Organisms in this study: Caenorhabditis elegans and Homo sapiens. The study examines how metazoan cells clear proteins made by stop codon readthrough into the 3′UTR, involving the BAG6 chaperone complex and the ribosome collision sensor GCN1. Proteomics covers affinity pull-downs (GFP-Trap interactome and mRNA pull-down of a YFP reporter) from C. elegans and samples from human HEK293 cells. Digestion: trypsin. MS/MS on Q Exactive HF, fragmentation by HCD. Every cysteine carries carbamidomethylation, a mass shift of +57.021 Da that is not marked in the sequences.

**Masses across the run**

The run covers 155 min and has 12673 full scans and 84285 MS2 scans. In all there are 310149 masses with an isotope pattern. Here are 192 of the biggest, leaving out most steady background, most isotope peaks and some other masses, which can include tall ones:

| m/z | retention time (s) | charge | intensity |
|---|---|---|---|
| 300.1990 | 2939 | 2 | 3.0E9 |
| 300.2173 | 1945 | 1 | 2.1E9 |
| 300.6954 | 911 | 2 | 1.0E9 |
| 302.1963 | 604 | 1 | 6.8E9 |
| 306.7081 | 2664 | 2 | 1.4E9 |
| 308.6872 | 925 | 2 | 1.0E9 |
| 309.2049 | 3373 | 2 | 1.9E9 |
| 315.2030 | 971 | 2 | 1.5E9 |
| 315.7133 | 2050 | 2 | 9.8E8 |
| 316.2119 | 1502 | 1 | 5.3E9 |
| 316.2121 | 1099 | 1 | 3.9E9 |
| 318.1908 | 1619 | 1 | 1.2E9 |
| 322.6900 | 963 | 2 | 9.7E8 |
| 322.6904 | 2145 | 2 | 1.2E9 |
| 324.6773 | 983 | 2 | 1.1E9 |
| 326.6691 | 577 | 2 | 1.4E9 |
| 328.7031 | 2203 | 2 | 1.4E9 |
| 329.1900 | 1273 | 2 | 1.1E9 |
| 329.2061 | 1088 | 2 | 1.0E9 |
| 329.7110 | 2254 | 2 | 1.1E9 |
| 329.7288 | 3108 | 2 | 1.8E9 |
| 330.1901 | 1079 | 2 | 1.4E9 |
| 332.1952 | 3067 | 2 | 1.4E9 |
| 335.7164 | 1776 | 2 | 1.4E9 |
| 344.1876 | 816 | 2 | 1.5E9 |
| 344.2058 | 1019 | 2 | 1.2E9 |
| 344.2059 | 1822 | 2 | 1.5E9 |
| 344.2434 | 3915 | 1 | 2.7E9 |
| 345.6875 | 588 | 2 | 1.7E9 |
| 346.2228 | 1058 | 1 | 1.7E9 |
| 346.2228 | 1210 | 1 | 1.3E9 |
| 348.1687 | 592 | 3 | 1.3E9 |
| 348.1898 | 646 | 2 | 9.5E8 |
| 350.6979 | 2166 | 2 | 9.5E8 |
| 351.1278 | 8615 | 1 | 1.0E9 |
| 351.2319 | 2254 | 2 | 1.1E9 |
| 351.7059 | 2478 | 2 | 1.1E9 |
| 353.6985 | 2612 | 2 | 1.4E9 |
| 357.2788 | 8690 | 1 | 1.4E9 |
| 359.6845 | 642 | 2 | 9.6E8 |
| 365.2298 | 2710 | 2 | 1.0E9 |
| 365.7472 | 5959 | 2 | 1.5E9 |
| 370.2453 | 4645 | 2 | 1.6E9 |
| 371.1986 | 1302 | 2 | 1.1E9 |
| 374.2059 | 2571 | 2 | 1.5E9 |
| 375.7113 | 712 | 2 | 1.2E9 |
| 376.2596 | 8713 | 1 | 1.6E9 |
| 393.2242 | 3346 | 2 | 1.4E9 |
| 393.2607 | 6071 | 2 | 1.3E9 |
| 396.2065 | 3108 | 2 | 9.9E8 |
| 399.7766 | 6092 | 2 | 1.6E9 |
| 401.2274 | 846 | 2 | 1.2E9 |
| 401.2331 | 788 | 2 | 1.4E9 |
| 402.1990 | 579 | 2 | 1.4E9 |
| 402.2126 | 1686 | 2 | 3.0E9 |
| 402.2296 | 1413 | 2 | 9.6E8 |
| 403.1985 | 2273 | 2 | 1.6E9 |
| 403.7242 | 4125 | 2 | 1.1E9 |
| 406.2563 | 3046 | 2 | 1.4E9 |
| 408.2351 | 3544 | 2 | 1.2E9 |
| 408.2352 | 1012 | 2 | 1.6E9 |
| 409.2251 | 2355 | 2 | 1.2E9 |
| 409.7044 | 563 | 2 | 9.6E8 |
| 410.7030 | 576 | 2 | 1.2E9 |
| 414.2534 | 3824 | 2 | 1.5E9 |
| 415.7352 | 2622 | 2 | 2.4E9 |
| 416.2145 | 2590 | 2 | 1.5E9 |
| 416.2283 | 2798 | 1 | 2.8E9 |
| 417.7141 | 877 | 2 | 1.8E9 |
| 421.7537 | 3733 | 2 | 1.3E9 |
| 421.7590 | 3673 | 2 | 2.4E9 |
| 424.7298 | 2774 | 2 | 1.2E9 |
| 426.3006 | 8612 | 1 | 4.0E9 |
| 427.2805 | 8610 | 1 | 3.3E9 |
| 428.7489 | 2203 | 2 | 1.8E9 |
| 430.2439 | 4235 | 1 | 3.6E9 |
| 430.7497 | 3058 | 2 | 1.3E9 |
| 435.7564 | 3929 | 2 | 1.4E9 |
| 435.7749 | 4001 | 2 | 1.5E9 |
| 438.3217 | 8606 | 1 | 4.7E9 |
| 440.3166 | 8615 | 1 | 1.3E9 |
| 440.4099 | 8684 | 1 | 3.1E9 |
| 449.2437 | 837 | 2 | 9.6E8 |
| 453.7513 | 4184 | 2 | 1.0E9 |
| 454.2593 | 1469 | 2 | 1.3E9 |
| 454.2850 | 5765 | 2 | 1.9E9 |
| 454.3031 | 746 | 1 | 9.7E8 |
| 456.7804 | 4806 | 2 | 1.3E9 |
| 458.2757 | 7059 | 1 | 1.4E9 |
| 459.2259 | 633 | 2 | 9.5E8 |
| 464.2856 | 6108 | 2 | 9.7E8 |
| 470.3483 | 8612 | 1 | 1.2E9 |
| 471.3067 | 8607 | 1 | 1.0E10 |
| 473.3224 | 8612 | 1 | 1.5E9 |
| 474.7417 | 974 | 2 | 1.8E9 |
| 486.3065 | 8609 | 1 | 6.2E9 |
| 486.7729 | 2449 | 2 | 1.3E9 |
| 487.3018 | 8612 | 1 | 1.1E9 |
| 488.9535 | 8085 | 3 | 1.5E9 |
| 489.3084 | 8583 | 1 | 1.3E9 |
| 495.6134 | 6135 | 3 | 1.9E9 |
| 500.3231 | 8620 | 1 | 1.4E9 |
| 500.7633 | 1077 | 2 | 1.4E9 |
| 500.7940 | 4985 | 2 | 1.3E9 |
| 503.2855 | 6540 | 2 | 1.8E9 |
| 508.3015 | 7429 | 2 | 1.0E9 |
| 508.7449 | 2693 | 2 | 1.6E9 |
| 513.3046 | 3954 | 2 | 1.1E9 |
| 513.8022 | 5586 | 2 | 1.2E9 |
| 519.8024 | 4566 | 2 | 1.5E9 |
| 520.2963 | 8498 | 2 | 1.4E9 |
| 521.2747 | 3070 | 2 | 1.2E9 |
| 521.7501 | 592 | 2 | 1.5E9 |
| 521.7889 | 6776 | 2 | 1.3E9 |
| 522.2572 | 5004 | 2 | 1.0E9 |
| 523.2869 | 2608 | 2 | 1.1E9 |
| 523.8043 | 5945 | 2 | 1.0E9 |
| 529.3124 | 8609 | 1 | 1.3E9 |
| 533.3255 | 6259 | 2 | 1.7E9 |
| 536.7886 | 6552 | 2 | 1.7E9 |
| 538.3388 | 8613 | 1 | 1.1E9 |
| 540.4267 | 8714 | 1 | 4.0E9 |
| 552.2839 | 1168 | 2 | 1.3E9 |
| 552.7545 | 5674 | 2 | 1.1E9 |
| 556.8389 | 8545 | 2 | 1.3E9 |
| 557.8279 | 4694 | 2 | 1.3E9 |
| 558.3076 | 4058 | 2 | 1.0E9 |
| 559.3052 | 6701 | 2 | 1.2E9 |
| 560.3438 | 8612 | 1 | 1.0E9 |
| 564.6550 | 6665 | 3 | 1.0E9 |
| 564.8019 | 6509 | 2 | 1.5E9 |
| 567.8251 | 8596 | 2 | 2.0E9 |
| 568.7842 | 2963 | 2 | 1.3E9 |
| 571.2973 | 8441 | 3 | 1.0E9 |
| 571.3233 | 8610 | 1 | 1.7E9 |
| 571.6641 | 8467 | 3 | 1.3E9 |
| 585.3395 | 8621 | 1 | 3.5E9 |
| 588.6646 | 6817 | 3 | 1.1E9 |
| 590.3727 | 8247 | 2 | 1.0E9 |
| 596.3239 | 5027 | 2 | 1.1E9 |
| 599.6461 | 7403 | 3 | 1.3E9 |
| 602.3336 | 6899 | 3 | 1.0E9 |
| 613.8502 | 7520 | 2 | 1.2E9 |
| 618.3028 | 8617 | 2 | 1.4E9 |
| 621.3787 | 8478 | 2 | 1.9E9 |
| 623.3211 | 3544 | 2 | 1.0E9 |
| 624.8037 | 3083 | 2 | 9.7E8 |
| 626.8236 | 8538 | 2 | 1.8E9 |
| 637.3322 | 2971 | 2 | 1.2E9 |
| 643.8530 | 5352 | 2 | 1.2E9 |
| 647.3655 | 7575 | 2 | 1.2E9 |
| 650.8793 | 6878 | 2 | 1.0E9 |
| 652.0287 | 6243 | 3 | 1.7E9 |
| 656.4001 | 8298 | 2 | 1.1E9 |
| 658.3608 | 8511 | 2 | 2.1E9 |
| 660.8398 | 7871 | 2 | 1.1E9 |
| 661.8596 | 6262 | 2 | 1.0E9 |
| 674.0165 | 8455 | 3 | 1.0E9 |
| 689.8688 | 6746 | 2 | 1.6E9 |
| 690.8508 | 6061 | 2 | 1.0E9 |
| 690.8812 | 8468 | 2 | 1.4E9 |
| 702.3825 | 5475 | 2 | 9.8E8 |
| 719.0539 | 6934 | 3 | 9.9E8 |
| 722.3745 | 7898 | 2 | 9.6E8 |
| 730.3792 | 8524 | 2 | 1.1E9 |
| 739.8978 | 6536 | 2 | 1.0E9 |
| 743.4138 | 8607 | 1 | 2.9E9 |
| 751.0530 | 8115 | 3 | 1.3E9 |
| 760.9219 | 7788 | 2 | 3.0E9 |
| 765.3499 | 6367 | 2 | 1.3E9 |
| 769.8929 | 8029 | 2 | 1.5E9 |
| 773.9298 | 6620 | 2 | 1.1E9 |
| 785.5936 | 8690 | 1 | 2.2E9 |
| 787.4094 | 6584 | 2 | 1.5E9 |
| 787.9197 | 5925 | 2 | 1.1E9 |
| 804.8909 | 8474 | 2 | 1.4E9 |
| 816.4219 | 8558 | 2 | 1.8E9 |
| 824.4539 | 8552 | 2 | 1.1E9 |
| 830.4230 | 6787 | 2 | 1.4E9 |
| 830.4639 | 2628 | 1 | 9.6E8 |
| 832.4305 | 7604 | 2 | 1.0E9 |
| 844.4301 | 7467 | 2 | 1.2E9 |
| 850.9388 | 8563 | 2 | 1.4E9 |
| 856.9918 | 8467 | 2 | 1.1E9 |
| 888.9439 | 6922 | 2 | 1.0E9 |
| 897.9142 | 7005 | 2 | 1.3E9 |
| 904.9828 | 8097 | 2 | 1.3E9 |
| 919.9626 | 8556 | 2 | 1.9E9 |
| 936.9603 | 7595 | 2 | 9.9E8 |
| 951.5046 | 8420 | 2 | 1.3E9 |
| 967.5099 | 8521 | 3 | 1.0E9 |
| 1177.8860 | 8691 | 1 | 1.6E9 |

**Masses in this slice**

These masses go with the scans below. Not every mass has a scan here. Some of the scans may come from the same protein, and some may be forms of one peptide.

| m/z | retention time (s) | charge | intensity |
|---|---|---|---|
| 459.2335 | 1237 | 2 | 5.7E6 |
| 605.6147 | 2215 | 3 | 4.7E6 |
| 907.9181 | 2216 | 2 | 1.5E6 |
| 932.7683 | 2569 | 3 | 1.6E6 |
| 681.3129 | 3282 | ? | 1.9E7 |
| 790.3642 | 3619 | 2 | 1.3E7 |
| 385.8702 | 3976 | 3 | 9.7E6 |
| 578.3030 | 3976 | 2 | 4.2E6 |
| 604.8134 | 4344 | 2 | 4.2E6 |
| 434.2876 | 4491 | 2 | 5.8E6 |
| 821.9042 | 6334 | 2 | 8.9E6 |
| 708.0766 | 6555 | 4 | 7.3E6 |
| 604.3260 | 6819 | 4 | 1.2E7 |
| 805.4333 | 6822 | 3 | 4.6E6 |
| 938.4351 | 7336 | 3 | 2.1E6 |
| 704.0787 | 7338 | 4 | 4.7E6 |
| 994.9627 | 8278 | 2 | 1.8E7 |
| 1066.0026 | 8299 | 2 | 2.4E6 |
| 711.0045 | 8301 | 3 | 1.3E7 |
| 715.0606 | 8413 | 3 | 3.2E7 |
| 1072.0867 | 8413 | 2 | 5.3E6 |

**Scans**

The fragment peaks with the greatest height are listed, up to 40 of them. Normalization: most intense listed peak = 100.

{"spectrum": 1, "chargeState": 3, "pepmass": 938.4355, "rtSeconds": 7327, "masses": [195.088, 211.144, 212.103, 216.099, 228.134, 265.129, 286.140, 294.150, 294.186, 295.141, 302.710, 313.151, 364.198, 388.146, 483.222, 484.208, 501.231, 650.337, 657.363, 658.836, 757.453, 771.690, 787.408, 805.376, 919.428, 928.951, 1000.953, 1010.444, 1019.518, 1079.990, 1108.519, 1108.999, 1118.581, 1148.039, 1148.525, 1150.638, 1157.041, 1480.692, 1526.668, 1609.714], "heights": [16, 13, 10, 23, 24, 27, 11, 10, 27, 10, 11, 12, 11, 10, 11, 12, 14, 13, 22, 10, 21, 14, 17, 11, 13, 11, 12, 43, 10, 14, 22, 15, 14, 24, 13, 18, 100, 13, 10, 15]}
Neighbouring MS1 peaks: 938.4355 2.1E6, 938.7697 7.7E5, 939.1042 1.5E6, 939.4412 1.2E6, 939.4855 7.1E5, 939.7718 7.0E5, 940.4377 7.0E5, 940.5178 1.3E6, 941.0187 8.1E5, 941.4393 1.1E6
Ion assignments: 294.186 -> y2; 787.408 -> y7; 1480.692 -> y13; 1609.714 -> y14; 805.376 -> y14²⁺; 919.428 -> y16²⁺; 1000.953 -> y17²⁺; 1079.990 -> y19²⁺; 1108.519 -> y20²⁺; 1157.041 -> y21²⁺; 286.140 -> b3; 501.231 -> b5; 1148.039 -> y21-H2O²⁺; 1148.525 -> y21-NH3²⁺; 483.222 -> b5-H2O; 484.208 -> b5-NH3; 1108.999 -> b21-H2O²⁺; 212.103 -> int. PGG; 216.099 -> int. NT; 228.134 -> int. LN; 295.141 -> int. NTP-H2O; 313.151 -> int. NTP
Proposed sequence: GDLNTPGGTYEVESMGFRDHAGLDFK (90%)
Protein: Putative phospholipase B-like 3 (Y54F10AM.8, Q9BL07)

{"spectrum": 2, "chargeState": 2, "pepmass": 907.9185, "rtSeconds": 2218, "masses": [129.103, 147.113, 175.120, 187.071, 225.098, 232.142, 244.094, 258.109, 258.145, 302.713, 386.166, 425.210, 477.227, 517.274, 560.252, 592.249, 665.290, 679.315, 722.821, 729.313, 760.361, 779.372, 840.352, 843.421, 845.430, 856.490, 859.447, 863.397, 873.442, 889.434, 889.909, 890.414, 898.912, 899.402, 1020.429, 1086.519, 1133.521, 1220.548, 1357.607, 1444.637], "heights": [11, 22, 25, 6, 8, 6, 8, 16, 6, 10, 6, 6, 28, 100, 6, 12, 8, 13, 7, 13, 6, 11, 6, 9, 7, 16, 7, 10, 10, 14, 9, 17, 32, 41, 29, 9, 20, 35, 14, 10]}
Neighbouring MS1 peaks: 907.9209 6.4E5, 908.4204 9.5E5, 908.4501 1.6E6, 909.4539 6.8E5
Ion assignments: 175.120 -> y1; 477.227 -> y4; 592.249 -> y5; 729.313 -> y6; 1020.429 -> y8; 1133.521 -> y9; 1220.548 -> y10; 1357.607 -> y11; 679.315 -> y11²⁺; 1444.637 -> y12; 722.821 -> y12²⁺; 779.372 -> y13²⁺; 258.109 -> b2; 1086.519 -> b9; 840.352 -> y7-NH3; 665.290 -> b6-NH3; 898.912 -> p-H2O²⁺; 899.402 -> p-NH3²⁺; 187.071 -> int. DA; 225.098 -> int. SH
Proposed sequence: QELSHSLYQHDAACR (99%)
Protein: Pre-mRNA-processing factor 19 (prp-19, Q10051)

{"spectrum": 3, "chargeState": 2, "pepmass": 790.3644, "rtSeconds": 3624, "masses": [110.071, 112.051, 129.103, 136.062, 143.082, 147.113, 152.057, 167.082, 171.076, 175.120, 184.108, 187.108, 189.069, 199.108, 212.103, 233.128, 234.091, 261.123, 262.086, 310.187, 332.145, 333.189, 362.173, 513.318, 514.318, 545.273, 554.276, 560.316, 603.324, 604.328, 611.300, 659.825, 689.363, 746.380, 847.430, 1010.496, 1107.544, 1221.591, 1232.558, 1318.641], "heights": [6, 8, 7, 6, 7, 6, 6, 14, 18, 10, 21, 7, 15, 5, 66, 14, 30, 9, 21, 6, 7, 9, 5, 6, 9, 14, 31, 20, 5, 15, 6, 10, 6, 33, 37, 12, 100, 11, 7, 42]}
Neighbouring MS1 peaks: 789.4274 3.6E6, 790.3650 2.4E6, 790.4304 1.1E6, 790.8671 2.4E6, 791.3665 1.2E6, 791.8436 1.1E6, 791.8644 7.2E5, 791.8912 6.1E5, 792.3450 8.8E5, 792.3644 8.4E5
Ion assignments: 175.120 -> y1; 333.189 -> y3; 560.316 -> y6; 689.363 -> y7; 746.380 -> y8; 847.430 -> y9; 1010.496 -> y10; 1107.544 -> y11; 554.276 -> y11²⁺; 1221.591 -> y12; 611.300 -> y12²⁺; 1318.641 -> y13; 659.825 -> y13²⁺; 262.086 -> b2; 545.273 -> y11-H2O²⁺; 234.091 -> a2; 184.108 -> int. PN-CO; 199.108 -> int. TP; 212.103 -> int. PN; 233.128 -> int. PY-CO; 261.123 -> int. PY; 362.173 -> int. PYT
Proposed sequence: CTPNPYTGEGGISAR (99%)
Protein: Putative phospholipase B-like 3 (Y54F10AM.8, Q9BL07)

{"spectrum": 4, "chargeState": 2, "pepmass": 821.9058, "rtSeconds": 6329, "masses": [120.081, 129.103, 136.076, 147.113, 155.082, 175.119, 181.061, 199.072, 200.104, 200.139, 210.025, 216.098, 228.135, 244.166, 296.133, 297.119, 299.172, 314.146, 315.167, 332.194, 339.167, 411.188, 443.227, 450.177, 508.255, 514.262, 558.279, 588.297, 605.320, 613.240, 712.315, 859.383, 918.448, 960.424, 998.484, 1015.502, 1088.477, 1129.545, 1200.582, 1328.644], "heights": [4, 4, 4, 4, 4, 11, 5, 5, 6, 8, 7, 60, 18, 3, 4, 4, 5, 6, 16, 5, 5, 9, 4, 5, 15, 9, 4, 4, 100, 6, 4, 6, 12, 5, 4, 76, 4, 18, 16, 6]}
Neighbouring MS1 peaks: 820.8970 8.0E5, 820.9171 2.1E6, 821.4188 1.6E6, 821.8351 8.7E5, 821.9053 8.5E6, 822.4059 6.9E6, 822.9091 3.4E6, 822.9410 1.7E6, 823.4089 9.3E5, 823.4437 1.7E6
Ion assignments: 175.119 -> y1; 605.320 -> y4; 918.448 -> y7; 1015.502 -> y8; 508.255 -> y8²⁺; 1129.545 -> y9; 1200.582 -> y10; 1328.644 -> y11; 216.098 -> b2; 315.167 -> b3; 443.227 -> b4; 514.262 -> b5; 588.297 -> y4-NH3; 998.484 -> y8-NH3; 199.072 -> b2-NH3; 200.104 -> int. QA; 200.139 -> int. QV-CO; 228.135 -> int. QV; 299.172 -> int. VQA; 314.146 -> int. QAN; 411.188 -> int. PPTD; 120.081 -> imm. F
Proposed sequence: SQVQANPPTDPFWR (99%)
Protein: Putative phospholipase B-like 3 (Y54F10AM.8, Q9BL07)

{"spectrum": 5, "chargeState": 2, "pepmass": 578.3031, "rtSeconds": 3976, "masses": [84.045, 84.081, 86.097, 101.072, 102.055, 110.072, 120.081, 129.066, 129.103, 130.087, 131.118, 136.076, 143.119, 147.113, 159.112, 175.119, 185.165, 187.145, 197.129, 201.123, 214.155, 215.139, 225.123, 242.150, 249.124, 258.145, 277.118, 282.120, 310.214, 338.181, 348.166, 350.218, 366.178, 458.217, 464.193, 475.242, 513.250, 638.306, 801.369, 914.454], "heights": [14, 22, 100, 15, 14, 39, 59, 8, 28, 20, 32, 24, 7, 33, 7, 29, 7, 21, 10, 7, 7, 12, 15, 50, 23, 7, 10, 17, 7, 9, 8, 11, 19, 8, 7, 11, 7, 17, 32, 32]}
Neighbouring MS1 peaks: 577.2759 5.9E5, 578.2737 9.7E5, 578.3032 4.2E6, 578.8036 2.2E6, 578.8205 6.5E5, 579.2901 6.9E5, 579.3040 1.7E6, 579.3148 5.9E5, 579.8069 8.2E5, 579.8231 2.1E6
Ion assignments: 175.119 -> y1; 338.181 -> y2; 475.242 -> y3; 638.306 -> y4; 801.369 -> y5; 914.454 -> y6; 242.150 -> b2; 458.217 -> y3-NH3; 513.250 -> y7-NH3²⁺; 225.123 -> b2-NH3; 214.155 -> a2; 464.193 -> int. YYH; 84.045 -> imm. Q-NH3; 86.097 -> imm. L/I; 101.072 -> imm. Q; 110.072 -> imm. H; 136.076 -> imm. Y
Proposed sequence: LQIYYHYR (99%)
Protein: Putative phospholipase B-like 3 (Y54F10AM.8, Q9BL07)

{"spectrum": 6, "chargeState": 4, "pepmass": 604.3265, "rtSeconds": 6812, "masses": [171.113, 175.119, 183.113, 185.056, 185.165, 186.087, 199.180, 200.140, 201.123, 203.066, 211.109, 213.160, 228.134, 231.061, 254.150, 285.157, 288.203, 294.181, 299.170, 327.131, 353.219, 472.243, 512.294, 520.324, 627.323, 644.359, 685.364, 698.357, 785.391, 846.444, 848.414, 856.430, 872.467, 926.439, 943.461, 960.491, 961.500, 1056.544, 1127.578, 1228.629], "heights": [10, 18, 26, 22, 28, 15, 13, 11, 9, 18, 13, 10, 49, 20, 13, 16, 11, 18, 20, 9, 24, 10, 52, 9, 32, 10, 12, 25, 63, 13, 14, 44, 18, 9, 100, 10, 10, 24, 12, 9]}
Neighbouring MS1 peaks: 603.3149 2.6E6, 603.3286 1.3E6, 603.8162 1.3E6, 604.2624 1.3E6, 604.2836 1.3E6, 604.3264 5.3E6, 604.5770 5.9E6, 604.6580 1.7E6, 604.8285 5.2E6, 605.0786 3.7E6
Ion assignments: 175.119 -> y1; 288.203 -> y2; 512.294 -> y4; 627.323 -> y5; 698.357 -> y6; 785.391 -> y7; 856.430 -> y8; 943.461 -> y9; 1056.544 -> y10; 1127.578 -> y11; 1228.629 -> y12; 228.134 -> b2; 299.170 -> b3; 644.359 -> b12²⁺; 926.439 -> y9-NH3; 211.109 -> b2-NH3; 200.140 -> a2; 171.113 -> int. AV; 183.113 -> int. IS-H2O; 185.056 -> int. DS-H2O; 185.165 -> int. VL-CO; 186.087 -> int. NA; 201.123 -> int. IS; 203.066 -> int. DS; 213.160 -> int. VL; 285.157 -> int. NAV; 327.131 -> int. PDN
Proposed sequence: INAVVLHPDNITAISASADSHIR (99%)
Protein: Pre-mRNA-processing factor 19 (prp-19, Q10051)

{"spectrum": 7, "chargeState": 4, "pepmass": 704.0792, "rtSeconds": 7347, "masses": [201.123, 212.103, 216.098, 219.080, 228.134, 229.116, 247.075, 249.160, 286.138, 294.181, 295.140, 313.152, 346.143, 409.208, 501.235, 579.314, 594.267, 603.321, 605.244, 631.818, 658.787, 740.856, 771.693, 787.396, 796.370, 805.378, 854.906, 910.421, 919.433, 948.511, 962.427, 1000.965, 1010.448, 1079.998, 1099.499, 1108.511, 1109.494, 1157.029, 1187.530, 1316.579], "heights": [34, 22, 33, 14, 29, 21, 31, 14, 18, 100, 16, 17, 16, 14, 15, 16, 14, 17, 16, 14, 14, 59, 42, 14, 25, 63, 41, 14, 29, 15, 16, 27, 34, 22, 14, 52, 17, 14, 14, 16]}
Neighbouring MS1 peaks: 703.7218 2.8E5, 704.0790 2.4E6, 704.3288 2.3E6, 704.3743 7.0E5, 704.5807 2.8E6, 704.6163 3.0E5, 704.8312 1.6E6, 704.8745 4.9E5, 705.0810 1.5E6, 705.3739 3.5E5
Same neutral mass as scan 1, in a different charge state and at about the same time. The peaks in common include scan 1's b5, y2, y14²⁺, y16²⁺, y17²⁺, y19²⁺, y20²⁺ and y21²⁺.
Ion assignments: 294.181 -> y2; 409.208 -> y3; 579.314 -> y5; 631.818 -> y11²⁺; 740.856 -> y13²⁺; 805.378 -> y14²⁺; 854.906 -> y15²⁺; 919.433 -> y16²⁺; 1000.965 -> y17²⁺; 1079.998 -> y19²⁺; 1108.511 -> y20²⁺; 1157.029 -> y21²⁺; 771.693 -> y21³⁺; 286.138 -> b3; 501.235 -> b5; 796.370 -> y14-H2O²⁺; 910.421 -> y16-H2O²⁺; 1099.499 -> y20-H2O²⁺; 1187.530 -> b12-NH3; 1316.579 -> b13-NH3; 1109.494 -> b21-NH3²⁺; 201.123 -> int. DL-CO; 212.103 -> int. PGG; 216.098 -> int. NT; 219.080 -> int. SM; 228.134 -> int. LN; 229.116 -> int. DL; 295.140 -> int. NTP-H2O; 313.152 -> int. NTP
Proposed sequence: GDLNTPGGTYEVESMGFRDHAGLDFK (99%)
Protein: Putative phospholipase B-like 3 (Y54F10AM.8, Q9BL07)

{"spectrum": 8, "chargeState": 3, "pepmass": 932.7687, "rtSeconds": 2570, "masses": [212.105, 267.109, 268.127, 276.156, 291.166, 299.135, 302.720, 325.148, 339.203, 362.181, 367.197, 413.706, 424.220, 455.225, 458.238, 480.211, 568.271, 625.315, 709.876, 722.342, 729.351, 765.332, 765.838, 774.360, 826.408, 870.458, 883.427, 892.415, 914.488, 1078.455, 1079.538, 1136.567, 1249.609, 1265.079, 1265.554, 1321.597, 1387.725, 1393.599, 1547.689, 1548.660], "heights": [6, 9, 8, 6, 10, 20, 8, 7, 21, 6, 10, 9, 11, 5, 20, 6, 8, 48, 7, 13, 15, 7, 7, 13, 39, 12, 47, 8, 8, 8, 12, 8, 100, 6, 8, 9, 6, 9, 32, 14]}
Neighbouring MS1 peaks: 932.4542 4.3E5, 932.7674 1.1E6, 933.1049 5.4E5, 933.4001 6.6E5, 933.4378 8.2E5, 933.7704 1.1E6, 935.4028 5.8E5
Ion assignments: 458.238 -> y4; 729.351 -> y7; 826.408 -> y8; 413.706 -> y8²⁺; 883.427 -> y9; 1079.538 -> y11; 1136.567 -> y12; 1249.609 -> y13; 625.315 -> y13²⁺; 1265.079 -> y27²⁺; 1321.597 -> y28²⁺; 268.127 -> b3; 325.148 -> b4; 722.342 -> b8; 892.415 -> b10; 1547.689 -> b17; 765.332 -> b17-H2O²⁺; 765.838 -> b17-NH3²⁺; 299.135 -> int. P[+15.9949]GQ; 367.197 -> int. P[+15.9949]GPV; 424.220 -> int. P[+15.9949]GPVG; 480.211 -> int. PP[+15.9949]GPD; 568.271 -> int. P[+15.9949]GPDGK
Proposed sequence: GPP[+15.9949]GPDGKP[+15.9949]GADGNP[+15.9949]GQP[+15.9949]GPVGPP[+15.9949]GTPGER (35%)
Protein: Cuticle collagen dpy-13 (dpy-13, P17657), if the peptide is right

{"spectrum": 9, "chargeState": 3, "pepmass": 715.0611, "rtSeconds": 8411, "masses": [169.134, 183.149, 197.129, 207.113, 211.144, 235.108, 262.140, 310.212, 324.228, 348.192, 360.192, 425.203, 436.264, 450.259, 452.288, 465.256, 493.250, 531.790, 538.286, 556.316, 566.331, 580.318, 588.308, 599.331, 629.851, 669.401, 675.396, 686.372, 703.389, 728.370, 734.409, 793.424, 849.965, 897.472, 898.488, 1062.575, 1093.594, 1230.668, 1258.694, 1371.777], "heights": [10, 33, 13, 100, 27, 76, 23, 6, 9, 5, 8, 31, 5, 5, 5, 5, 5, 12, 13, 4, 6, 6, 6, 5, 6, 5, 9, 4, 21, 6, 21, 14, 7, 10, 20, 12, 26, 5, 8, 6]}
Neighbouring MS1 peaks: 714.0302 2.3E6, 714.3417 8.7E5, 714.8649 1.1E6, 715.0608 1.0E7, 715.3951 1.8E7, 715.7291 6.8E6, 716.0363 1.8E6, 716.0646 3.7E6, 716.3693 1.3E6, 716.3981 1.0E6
Ion assignments: 262.140 -> y2; 425.203 -> y3; 538.286 -> y4; 734.409 -> y6; 897.472 -> y7; 1093.594 -> y9; 793.424 -> y13²⁺; 849.965 -> y14²⁺; 898.488 -> y15²⁺; 599.331 -> y15³⁺; 235.108 -> b2; 348.192 -> b3; 728.370 -> y12-NH3²⁺; 207.113 -> a2; 169.134 -> int. PV-CO; 183.149 -> int. LP-CO; 197.129 -> int. PV; 211.144 -> int. LP; 310.212 -> int. PVI; 324.228 -> int. LPI; 360.192 -> int. PVY; 452.288 -> int. PIIQ; 493.250 -> int. IQNH; 556.316 -> int. PVYPV; 566.331 -> int. PIIQN; 669.401 -> int. PVYPVI; 703.389 -> int. PIIQNH
Proposed sequence: AYLPIIQNHPVYPVIYDK (99%)
Protein: Phenylalanine--tRNA ligase beta subunit (fars-3, Q19713)

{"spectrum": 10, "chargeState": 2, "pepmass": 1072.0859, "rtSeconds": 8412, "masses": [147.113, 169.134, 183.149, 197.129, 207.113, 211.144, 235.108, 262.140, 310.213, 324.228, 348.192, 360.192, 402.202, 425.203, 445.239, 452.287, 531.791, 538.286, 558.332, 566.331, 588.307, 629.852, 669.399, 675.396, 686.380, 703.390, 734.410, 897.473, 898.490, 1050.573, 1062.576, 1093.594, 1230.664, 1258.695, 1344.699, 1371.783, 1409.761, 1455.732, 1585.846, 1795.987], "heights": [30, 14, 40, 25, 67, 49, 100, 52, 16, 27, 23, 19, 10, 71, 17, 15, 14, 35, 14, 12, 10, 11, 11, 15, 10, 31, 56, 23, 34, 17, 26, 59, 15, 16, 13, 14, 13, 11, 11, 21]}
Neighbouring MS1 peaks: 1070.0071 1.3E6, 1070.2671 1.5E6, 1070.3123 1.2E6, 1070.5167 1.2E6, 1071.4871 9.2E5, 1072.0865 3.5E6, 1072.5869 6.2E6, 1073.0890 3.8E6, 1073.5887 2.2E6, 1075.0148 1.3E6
Same neutral mass as scan 9, in a different charge state and at about the same time. The peaks in common include that scan's b3, y2, y3, y4, y6, y7, y9 and y15²⁺.
Ion assignments: 147.113 -> y1; 262.140 -> y2; 425.203 -> y3; 538.286 -> y4; 734.410 -> y6; 897.473 -> y7; 1093.594 -> y9; 1230.664 -> y10; 1344.699 -> y11; 1585.846 -> y13; 1795.987 -> y15; 898.490 -> y15²⁺; 235.108 -> b2; 348.192 -> b3; 558.332 -> b5; 1050.573 -> b9; 1409.761 -> b12; 1455.732 -> y12-NH3; 207.113 -> a2; 169.134 -> int. PV-CO; 183.149 -> int. LP-CO; 197.129 -> int. PV; 211.144 -> int. LP; 310.213 -> int. PVI; 324.228 -> int. LPI; 360.192 -> int. PVY; 452.287 -> int. PIIQ; 566.331 -> int. PIIQN; 588.307 -> int. PVIYD; 669.399 -> int. PVYPVI; 703.390 -> int. PIIQNH
Proposed sequence: AYLPIIQNHPVYPVIYDK (99%)
Protein: Phenylalanine--tRNA ligase beta subunit (fars-3, Q19713)

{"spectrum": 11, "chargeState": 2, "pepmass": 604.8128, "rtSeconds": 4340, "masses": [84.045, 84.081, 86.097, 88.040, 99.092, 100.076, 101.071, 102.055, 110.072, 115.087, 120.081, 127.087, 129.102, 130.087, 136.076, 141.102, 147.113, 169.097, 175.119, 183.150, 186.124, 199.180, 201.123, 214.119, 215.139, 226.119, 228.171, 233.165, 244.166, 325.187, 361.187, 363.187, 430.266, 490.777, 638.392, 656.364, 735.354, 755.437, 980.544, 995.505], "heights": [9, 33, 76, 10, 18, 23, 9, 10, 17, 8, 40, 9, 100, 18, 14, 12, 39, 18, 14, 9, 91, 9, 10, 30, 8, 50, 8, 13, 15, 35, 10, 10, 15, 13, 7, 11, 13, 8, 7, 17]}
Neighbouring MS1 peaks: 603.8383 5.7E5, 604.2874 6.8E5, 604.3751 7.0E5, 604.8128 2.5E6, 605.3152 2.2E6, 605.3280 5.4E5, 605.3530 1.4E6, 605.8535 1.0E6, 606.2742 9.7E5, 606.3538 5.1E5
Ion assignments: 147.113 -> y1; 363.187 -> y3; 735.354 -> y7; 995.505 -> y9; 214.119 -> b2; 361.187 -> b3; 129.102 -> y1-H2O; 130.087 -> y1-NH3; 186.124 -> a2; 84.045 -> imm. E-H2O; 84.081 -> imm. K-NH3; 86.097 -> imm. L/I; 88.040 -> imm. D; 102.055 -> imm. E; 120.081 -> imm. F
Proposed sequence: NVFIEATATDK (99%)
Protein: Phenylalanine--tRNA ligase beta subunit (fars-3, Q19713)

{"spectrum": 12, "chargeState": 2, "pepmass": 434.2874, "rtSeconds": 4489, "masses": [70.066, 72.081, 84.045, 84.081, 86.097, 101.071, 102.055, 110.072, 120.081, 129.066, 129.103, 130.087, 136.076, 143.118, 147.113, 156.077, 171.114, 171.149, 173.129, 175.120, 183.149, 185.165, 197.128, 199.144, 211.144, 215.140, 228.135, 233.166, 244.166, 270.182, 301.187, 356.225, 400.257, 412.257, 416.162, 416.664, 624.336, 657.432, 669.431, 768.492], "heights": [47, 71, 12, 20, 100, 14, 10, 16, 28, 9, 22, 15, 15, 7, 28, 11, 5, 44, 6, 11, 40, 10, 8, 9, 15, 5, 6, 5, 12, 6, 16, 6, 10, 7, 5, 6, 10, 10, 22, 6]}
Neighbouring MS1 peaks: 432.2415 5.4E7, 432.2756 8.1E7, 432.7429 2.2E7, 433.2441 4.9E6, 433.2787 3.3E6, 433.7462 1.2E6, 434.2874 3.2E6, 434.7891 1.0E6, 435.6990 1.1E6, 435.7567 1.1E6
Ion assignments: 147.113 -> y1; 244.166 -> y2; 301.187 -> y3; 400.257 -> y4; 669.431 -> y7; 768.492 -> y8; 199.144 -> b2; 129.103 -> y1-H2O; 130.087 -> y1-NH3; 171.149 -> a2; 143.118 -> int. GL-CO; 171.114 -> int. GL; 270.182 -> int. VGL; 70.066 -> imm. P; 72.081 -> imm. V; 84.081 -> imm. K-NH3; 86.097 -> imm. L/I
Proposed sequence: VVGLVVGPK (99%)
Protein: K Homology domain-containing protein (mex-3, H2L067) (or a close relative)

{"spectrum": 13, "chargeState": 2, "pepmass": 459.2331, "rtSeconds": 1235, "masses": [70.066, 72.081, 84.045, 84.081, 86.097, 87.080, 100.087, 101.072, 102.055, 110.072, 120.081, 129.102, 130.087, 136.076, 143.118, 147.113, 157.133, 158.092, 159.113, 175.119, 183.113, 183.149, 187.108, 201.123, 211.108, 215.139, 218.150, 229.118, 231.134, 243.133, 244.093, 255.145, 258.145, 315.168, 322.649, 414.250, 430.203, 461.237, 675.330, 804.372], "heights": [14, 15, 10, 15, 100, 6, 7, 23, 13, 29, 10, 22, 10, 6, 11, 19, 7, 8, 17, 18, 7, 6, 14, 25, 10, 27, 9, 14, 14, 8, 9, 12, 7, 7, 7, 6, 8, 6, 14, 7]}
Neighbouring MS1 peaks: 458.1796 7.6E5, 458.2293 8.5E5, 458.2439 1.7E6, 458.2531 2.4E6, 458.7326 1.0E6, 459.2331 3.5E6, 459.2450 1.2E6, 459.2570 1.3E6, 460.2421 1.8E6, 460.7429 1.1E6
Ion assignments: 147.113 -> y1; 218.150 -> y2; 461.237 -> y4; 675.330 -> y6; 804.372 -> y7; 243.133 -> b2; 129.102 -> y1-H2O; 130.087 -> y1-NH3; 201.123 -> y2-NH3; 215.139 -> a2; 244.093 -> int. NE; 72.081 -> imm. V; 84.045 -> imm. E-H2O; 84.081 -> imm. K-NH3; 86.097 -> imm. L/I; 102.055 -> imm. E
Proposed sequence: LEDVNEAK (98%)
Protein: K Homology domain-containing protein (mex-3, H2L067)

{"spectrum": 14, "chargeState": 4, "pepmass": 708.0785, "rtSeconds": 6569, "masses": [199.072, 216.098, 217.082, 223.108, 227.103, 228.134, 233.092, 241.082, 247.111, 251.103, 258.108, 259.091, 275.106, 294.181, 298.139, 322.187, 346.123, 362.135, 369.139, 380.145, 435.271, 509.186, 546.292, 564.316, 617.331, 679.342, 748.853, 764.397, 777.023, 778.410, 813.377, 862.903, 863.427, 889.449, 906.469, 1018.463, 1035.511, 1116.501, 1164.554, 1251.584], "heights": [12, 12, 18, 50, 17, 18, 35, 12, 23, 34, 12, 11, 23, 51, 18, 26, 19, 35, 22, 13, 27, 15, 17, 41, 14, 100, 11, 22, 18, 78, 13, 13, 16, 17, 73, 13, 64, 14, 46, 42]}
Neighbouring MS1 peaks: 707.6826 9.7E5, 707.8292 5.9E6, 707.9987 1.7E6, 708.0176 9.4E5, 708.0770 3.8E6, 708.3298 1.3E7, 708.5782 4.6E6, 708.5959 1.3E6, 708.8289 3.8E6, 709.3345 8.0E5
Compared with scan 7, the neutral mass is about 16.00 Da heavier. Recurring here: scan 7's y2. Shifted by that mass, divided by the ion's charge: that scan's y13²⁺ to 748.853, y15²⁺ to 862.903, y20²⁺ to 1116.501, y21³⁺ to 777.023.
Ion assignments: 294.181 -> y2; 748.853 -> y13²⁺; 862.903 -> y15²⁺; 1116.501 -> y20²⁺; 777.023 -> y21³⁺; 813.377 -> b9
Proposed sequence: GDLNTPGGTYEVESM[+15.9949]GFRDHAGLDFK (60%)
Protein: Putative phospholipase B-like 3 (Y54F10AM.8, Q9BL07), if the peptide is right
Another precursor seems to contribute: YSEEQVDELFR (2+), giving 251.103 -> b2; 322.187 -> y2; 380.145 -> b3; 435.271 -> y3; 509.186 -> b4; 564.316 -> y4; 679.342 -> y5; 778.410 -> y6; 906.469 -> y7; 1035.511 -> y8; 1164.554 -> y9; 1251.584 -> y10

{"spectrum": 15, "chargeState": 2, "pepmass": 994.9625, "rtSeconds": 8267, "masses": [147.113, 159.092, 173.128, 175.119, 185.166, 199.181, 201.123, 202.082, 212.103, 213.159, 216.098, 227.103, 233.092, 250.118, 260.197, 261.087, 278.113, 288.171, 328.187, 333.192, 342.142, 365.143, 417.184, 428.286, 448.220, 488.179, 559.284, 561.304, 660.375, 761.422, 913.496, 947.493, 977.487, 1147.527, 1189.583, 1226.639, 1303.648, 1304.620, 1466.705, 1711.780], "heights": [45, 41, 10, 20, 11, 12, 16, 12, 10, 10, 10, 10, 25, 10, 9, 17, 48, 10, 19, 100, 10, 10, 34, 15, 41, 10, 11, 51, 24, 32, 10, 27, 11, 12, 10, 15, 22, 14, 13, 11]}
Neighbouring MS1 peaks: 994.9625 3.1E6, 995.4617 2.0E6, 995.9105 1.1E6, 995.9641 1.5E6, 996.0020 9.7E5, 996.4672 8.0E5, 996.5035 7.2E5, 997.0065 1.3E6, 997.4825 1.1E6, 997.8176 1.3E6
Ion assignments: 147.113 -> y1; 333.192 -> y2; 448.220 -> y3; 561.304 -> y4; 660.375 -> y5; 761.422 -> y6; 947.493 -> y7; 1189.583 -> y9; 1303.648 -> y10; 1466.705 -> y11; 1711.780 -> y14; 278.113 -> b2; 365.143 -> b3; 261.087 -> b2-NH3; 250.118 -> a2; 173.128 -> int. TV-CO; 185.166 -> int. VL-CO; 201.123 -> int. TV; 202.082 -> int. NS; 213.159 -> int. VL; 328.187 -> int. VLD; 159.092 -> imm. W
Proposed sequence: YNSGTYNNQWTVLDWK (99%)
Protein: Putative phospholipase B-like 3 (Y54F10AM.8, Q9BL07)

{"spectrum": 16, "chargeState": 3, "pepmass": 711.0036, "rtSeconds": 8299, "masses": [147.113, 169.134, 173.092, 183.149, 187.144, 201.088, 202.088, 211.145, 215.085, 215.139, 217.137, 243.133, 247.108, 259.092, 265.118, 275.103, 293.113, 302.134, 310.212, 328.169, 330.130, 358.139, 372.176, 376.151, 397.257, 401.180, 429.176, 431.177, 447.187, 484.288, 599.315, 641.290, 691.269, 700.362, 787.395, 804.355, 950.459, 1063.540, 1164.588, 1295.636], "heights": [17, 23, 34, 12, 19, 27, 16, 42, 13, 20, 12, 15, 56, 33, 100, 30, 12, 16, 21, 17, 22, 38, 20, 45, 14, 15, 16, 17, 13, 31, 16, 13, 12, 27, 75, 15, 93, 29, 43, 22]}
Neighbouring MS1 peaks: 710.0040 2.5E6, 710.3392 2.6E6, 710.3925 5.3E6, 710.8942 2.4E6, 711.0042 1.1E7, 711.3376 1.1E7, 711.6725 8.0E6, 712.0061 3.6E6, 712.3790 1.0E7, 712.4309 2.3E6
Ion assignments: 147.113 -> y1; 397.257 -> y3; 484.288 -> y4; 599.315 -> y5; 700.362 -> y6; 787.395 -> y7; 950.459 -> y8; 1063.540 -> y9; 1164.588 -> y10; 1295.636 -> y11; 293.113 -> b2; 275.103 -> b2-H2O; 376.151 -> b3-H2O; 447.187 -> b4-H2O; 265.118 -> a2; 173.092 -> int. TA; 187.144 -> int. TL-CO; 201.088 -> int. AE; 215.139 -> int. TL; 243.133 -> int. EL; 259.092 -> int. EE; 302.134 -> int. TAE; 330.130 -> int. AEE; 372.176 -> int. EEL; 431.177 -> int. TAEE
Proposed sequence: EYTAEELMTLYSTDSHLK (99%)
Protein: Phenylalanine--tRNA ligase beta subunit (fars-3, Q19713)

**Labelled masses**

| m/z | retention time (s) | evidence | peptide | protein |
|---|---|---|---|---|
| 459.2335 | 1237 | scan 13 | LEDVNEAK | mex-3 |
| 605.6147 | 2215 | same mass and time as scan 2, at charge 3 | QELSHSLYQHDAACR | prp-19 |
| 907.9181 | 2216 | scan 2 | QELSHSLYQHDAACR | prp-19 |
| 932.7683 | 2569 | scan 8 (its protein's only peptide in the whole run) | GPP[+15.9949]GPDGKP[+15.9949]GADGNP[+15.9949]GQP[+15.9949]GPVGPP[+15.9949]GTPGER (only a guess) | dpy-13, if the peptide is right (rests on one peptide) |
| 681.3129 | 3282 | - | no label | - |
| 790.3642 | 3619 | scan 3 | CTPNPYTGEGGISAR | Y54F10AM.8 |
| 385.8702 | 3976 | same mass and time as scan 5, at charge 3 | LQIYYHYR | Y54F10AM.8 |
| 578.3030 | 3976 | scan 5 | LQIYYHYR | Y54F10AM.8 |
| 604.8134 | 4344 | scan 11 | NVFIEATATDK | fars-3 |
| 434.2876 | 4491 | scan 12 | VVGLVVGPK | mex-3 (or a close relative) |
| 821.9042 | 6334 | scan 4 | SQVQANPPTDPFWR | Y54F10AM.8 |
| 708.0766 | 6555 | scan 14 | GDLNTPGGTYEVESM[+15.9949]GFRDHAGLDFK (uncertain) | Y54F10AM.8, if the peptide is right |
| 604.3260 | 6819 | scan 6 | INAVVLHPDNITAISASADSHIR | prp-19 |
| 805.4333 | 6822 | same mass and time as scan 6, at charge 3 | INAVVLHPDNITAISASADSHIR | prp-19 |
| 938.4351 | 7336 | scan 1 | GDLNTPGGTYEVESMGFRDHAGLDFK | Y54F10AM.8 |
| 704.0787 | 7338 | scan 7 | GDLNTPGGTYEVESMGFRDHAGLDFK | Y54F10AM.8 |
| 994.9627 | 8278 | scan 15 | YNSGTYNNQWTVLDWK | Y54F10AM.8 |
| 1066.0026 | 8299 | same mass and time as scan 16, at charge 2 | EYTAEELMTLYSTDSHLK | fars-3 |
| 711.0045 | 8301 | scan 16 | EYTAEELMTLYSTDSHLK | fars-3 |
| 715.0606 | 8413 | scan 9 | AYLPIIQNHPVYPVIYDK | fars-3 |
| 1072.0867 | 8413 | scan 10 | AYLPIIQNHPVYPVIYDK | fars-3 |

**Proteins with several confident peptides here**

- Scans 1, 3, 4, 5, 7 and 15: 5 peptides of Putative phospholipase B-like 3 (Y54F10AM.8, Q9BL07). These scans cover residues 116-123, 153-166, 350-365 and 474-514 of its 581 residues. Scan 14 may belong here too.
- Scans 2 and 6: 2 peptides of Pre-mRNA-processing factor 19 (prp-19, Q10051). These scans cover residues 102-116 and 254-276 of its 492 residues.
- Scans 9, 10, 11 and 16: 3 peptides of Phenylalanine--tRNA ligase beta subunit (fars-3, Q19713). These scans cover residues 192-227 and 251-261 of its 591 residues.
- Scans 12 and 13: 2 peptides of K Homology domain-containing protein (mex-3, H2L067). These scans cover residues 129-136 and 175-183 of its 443 residues. 1 of the peptides could also come from a close relative.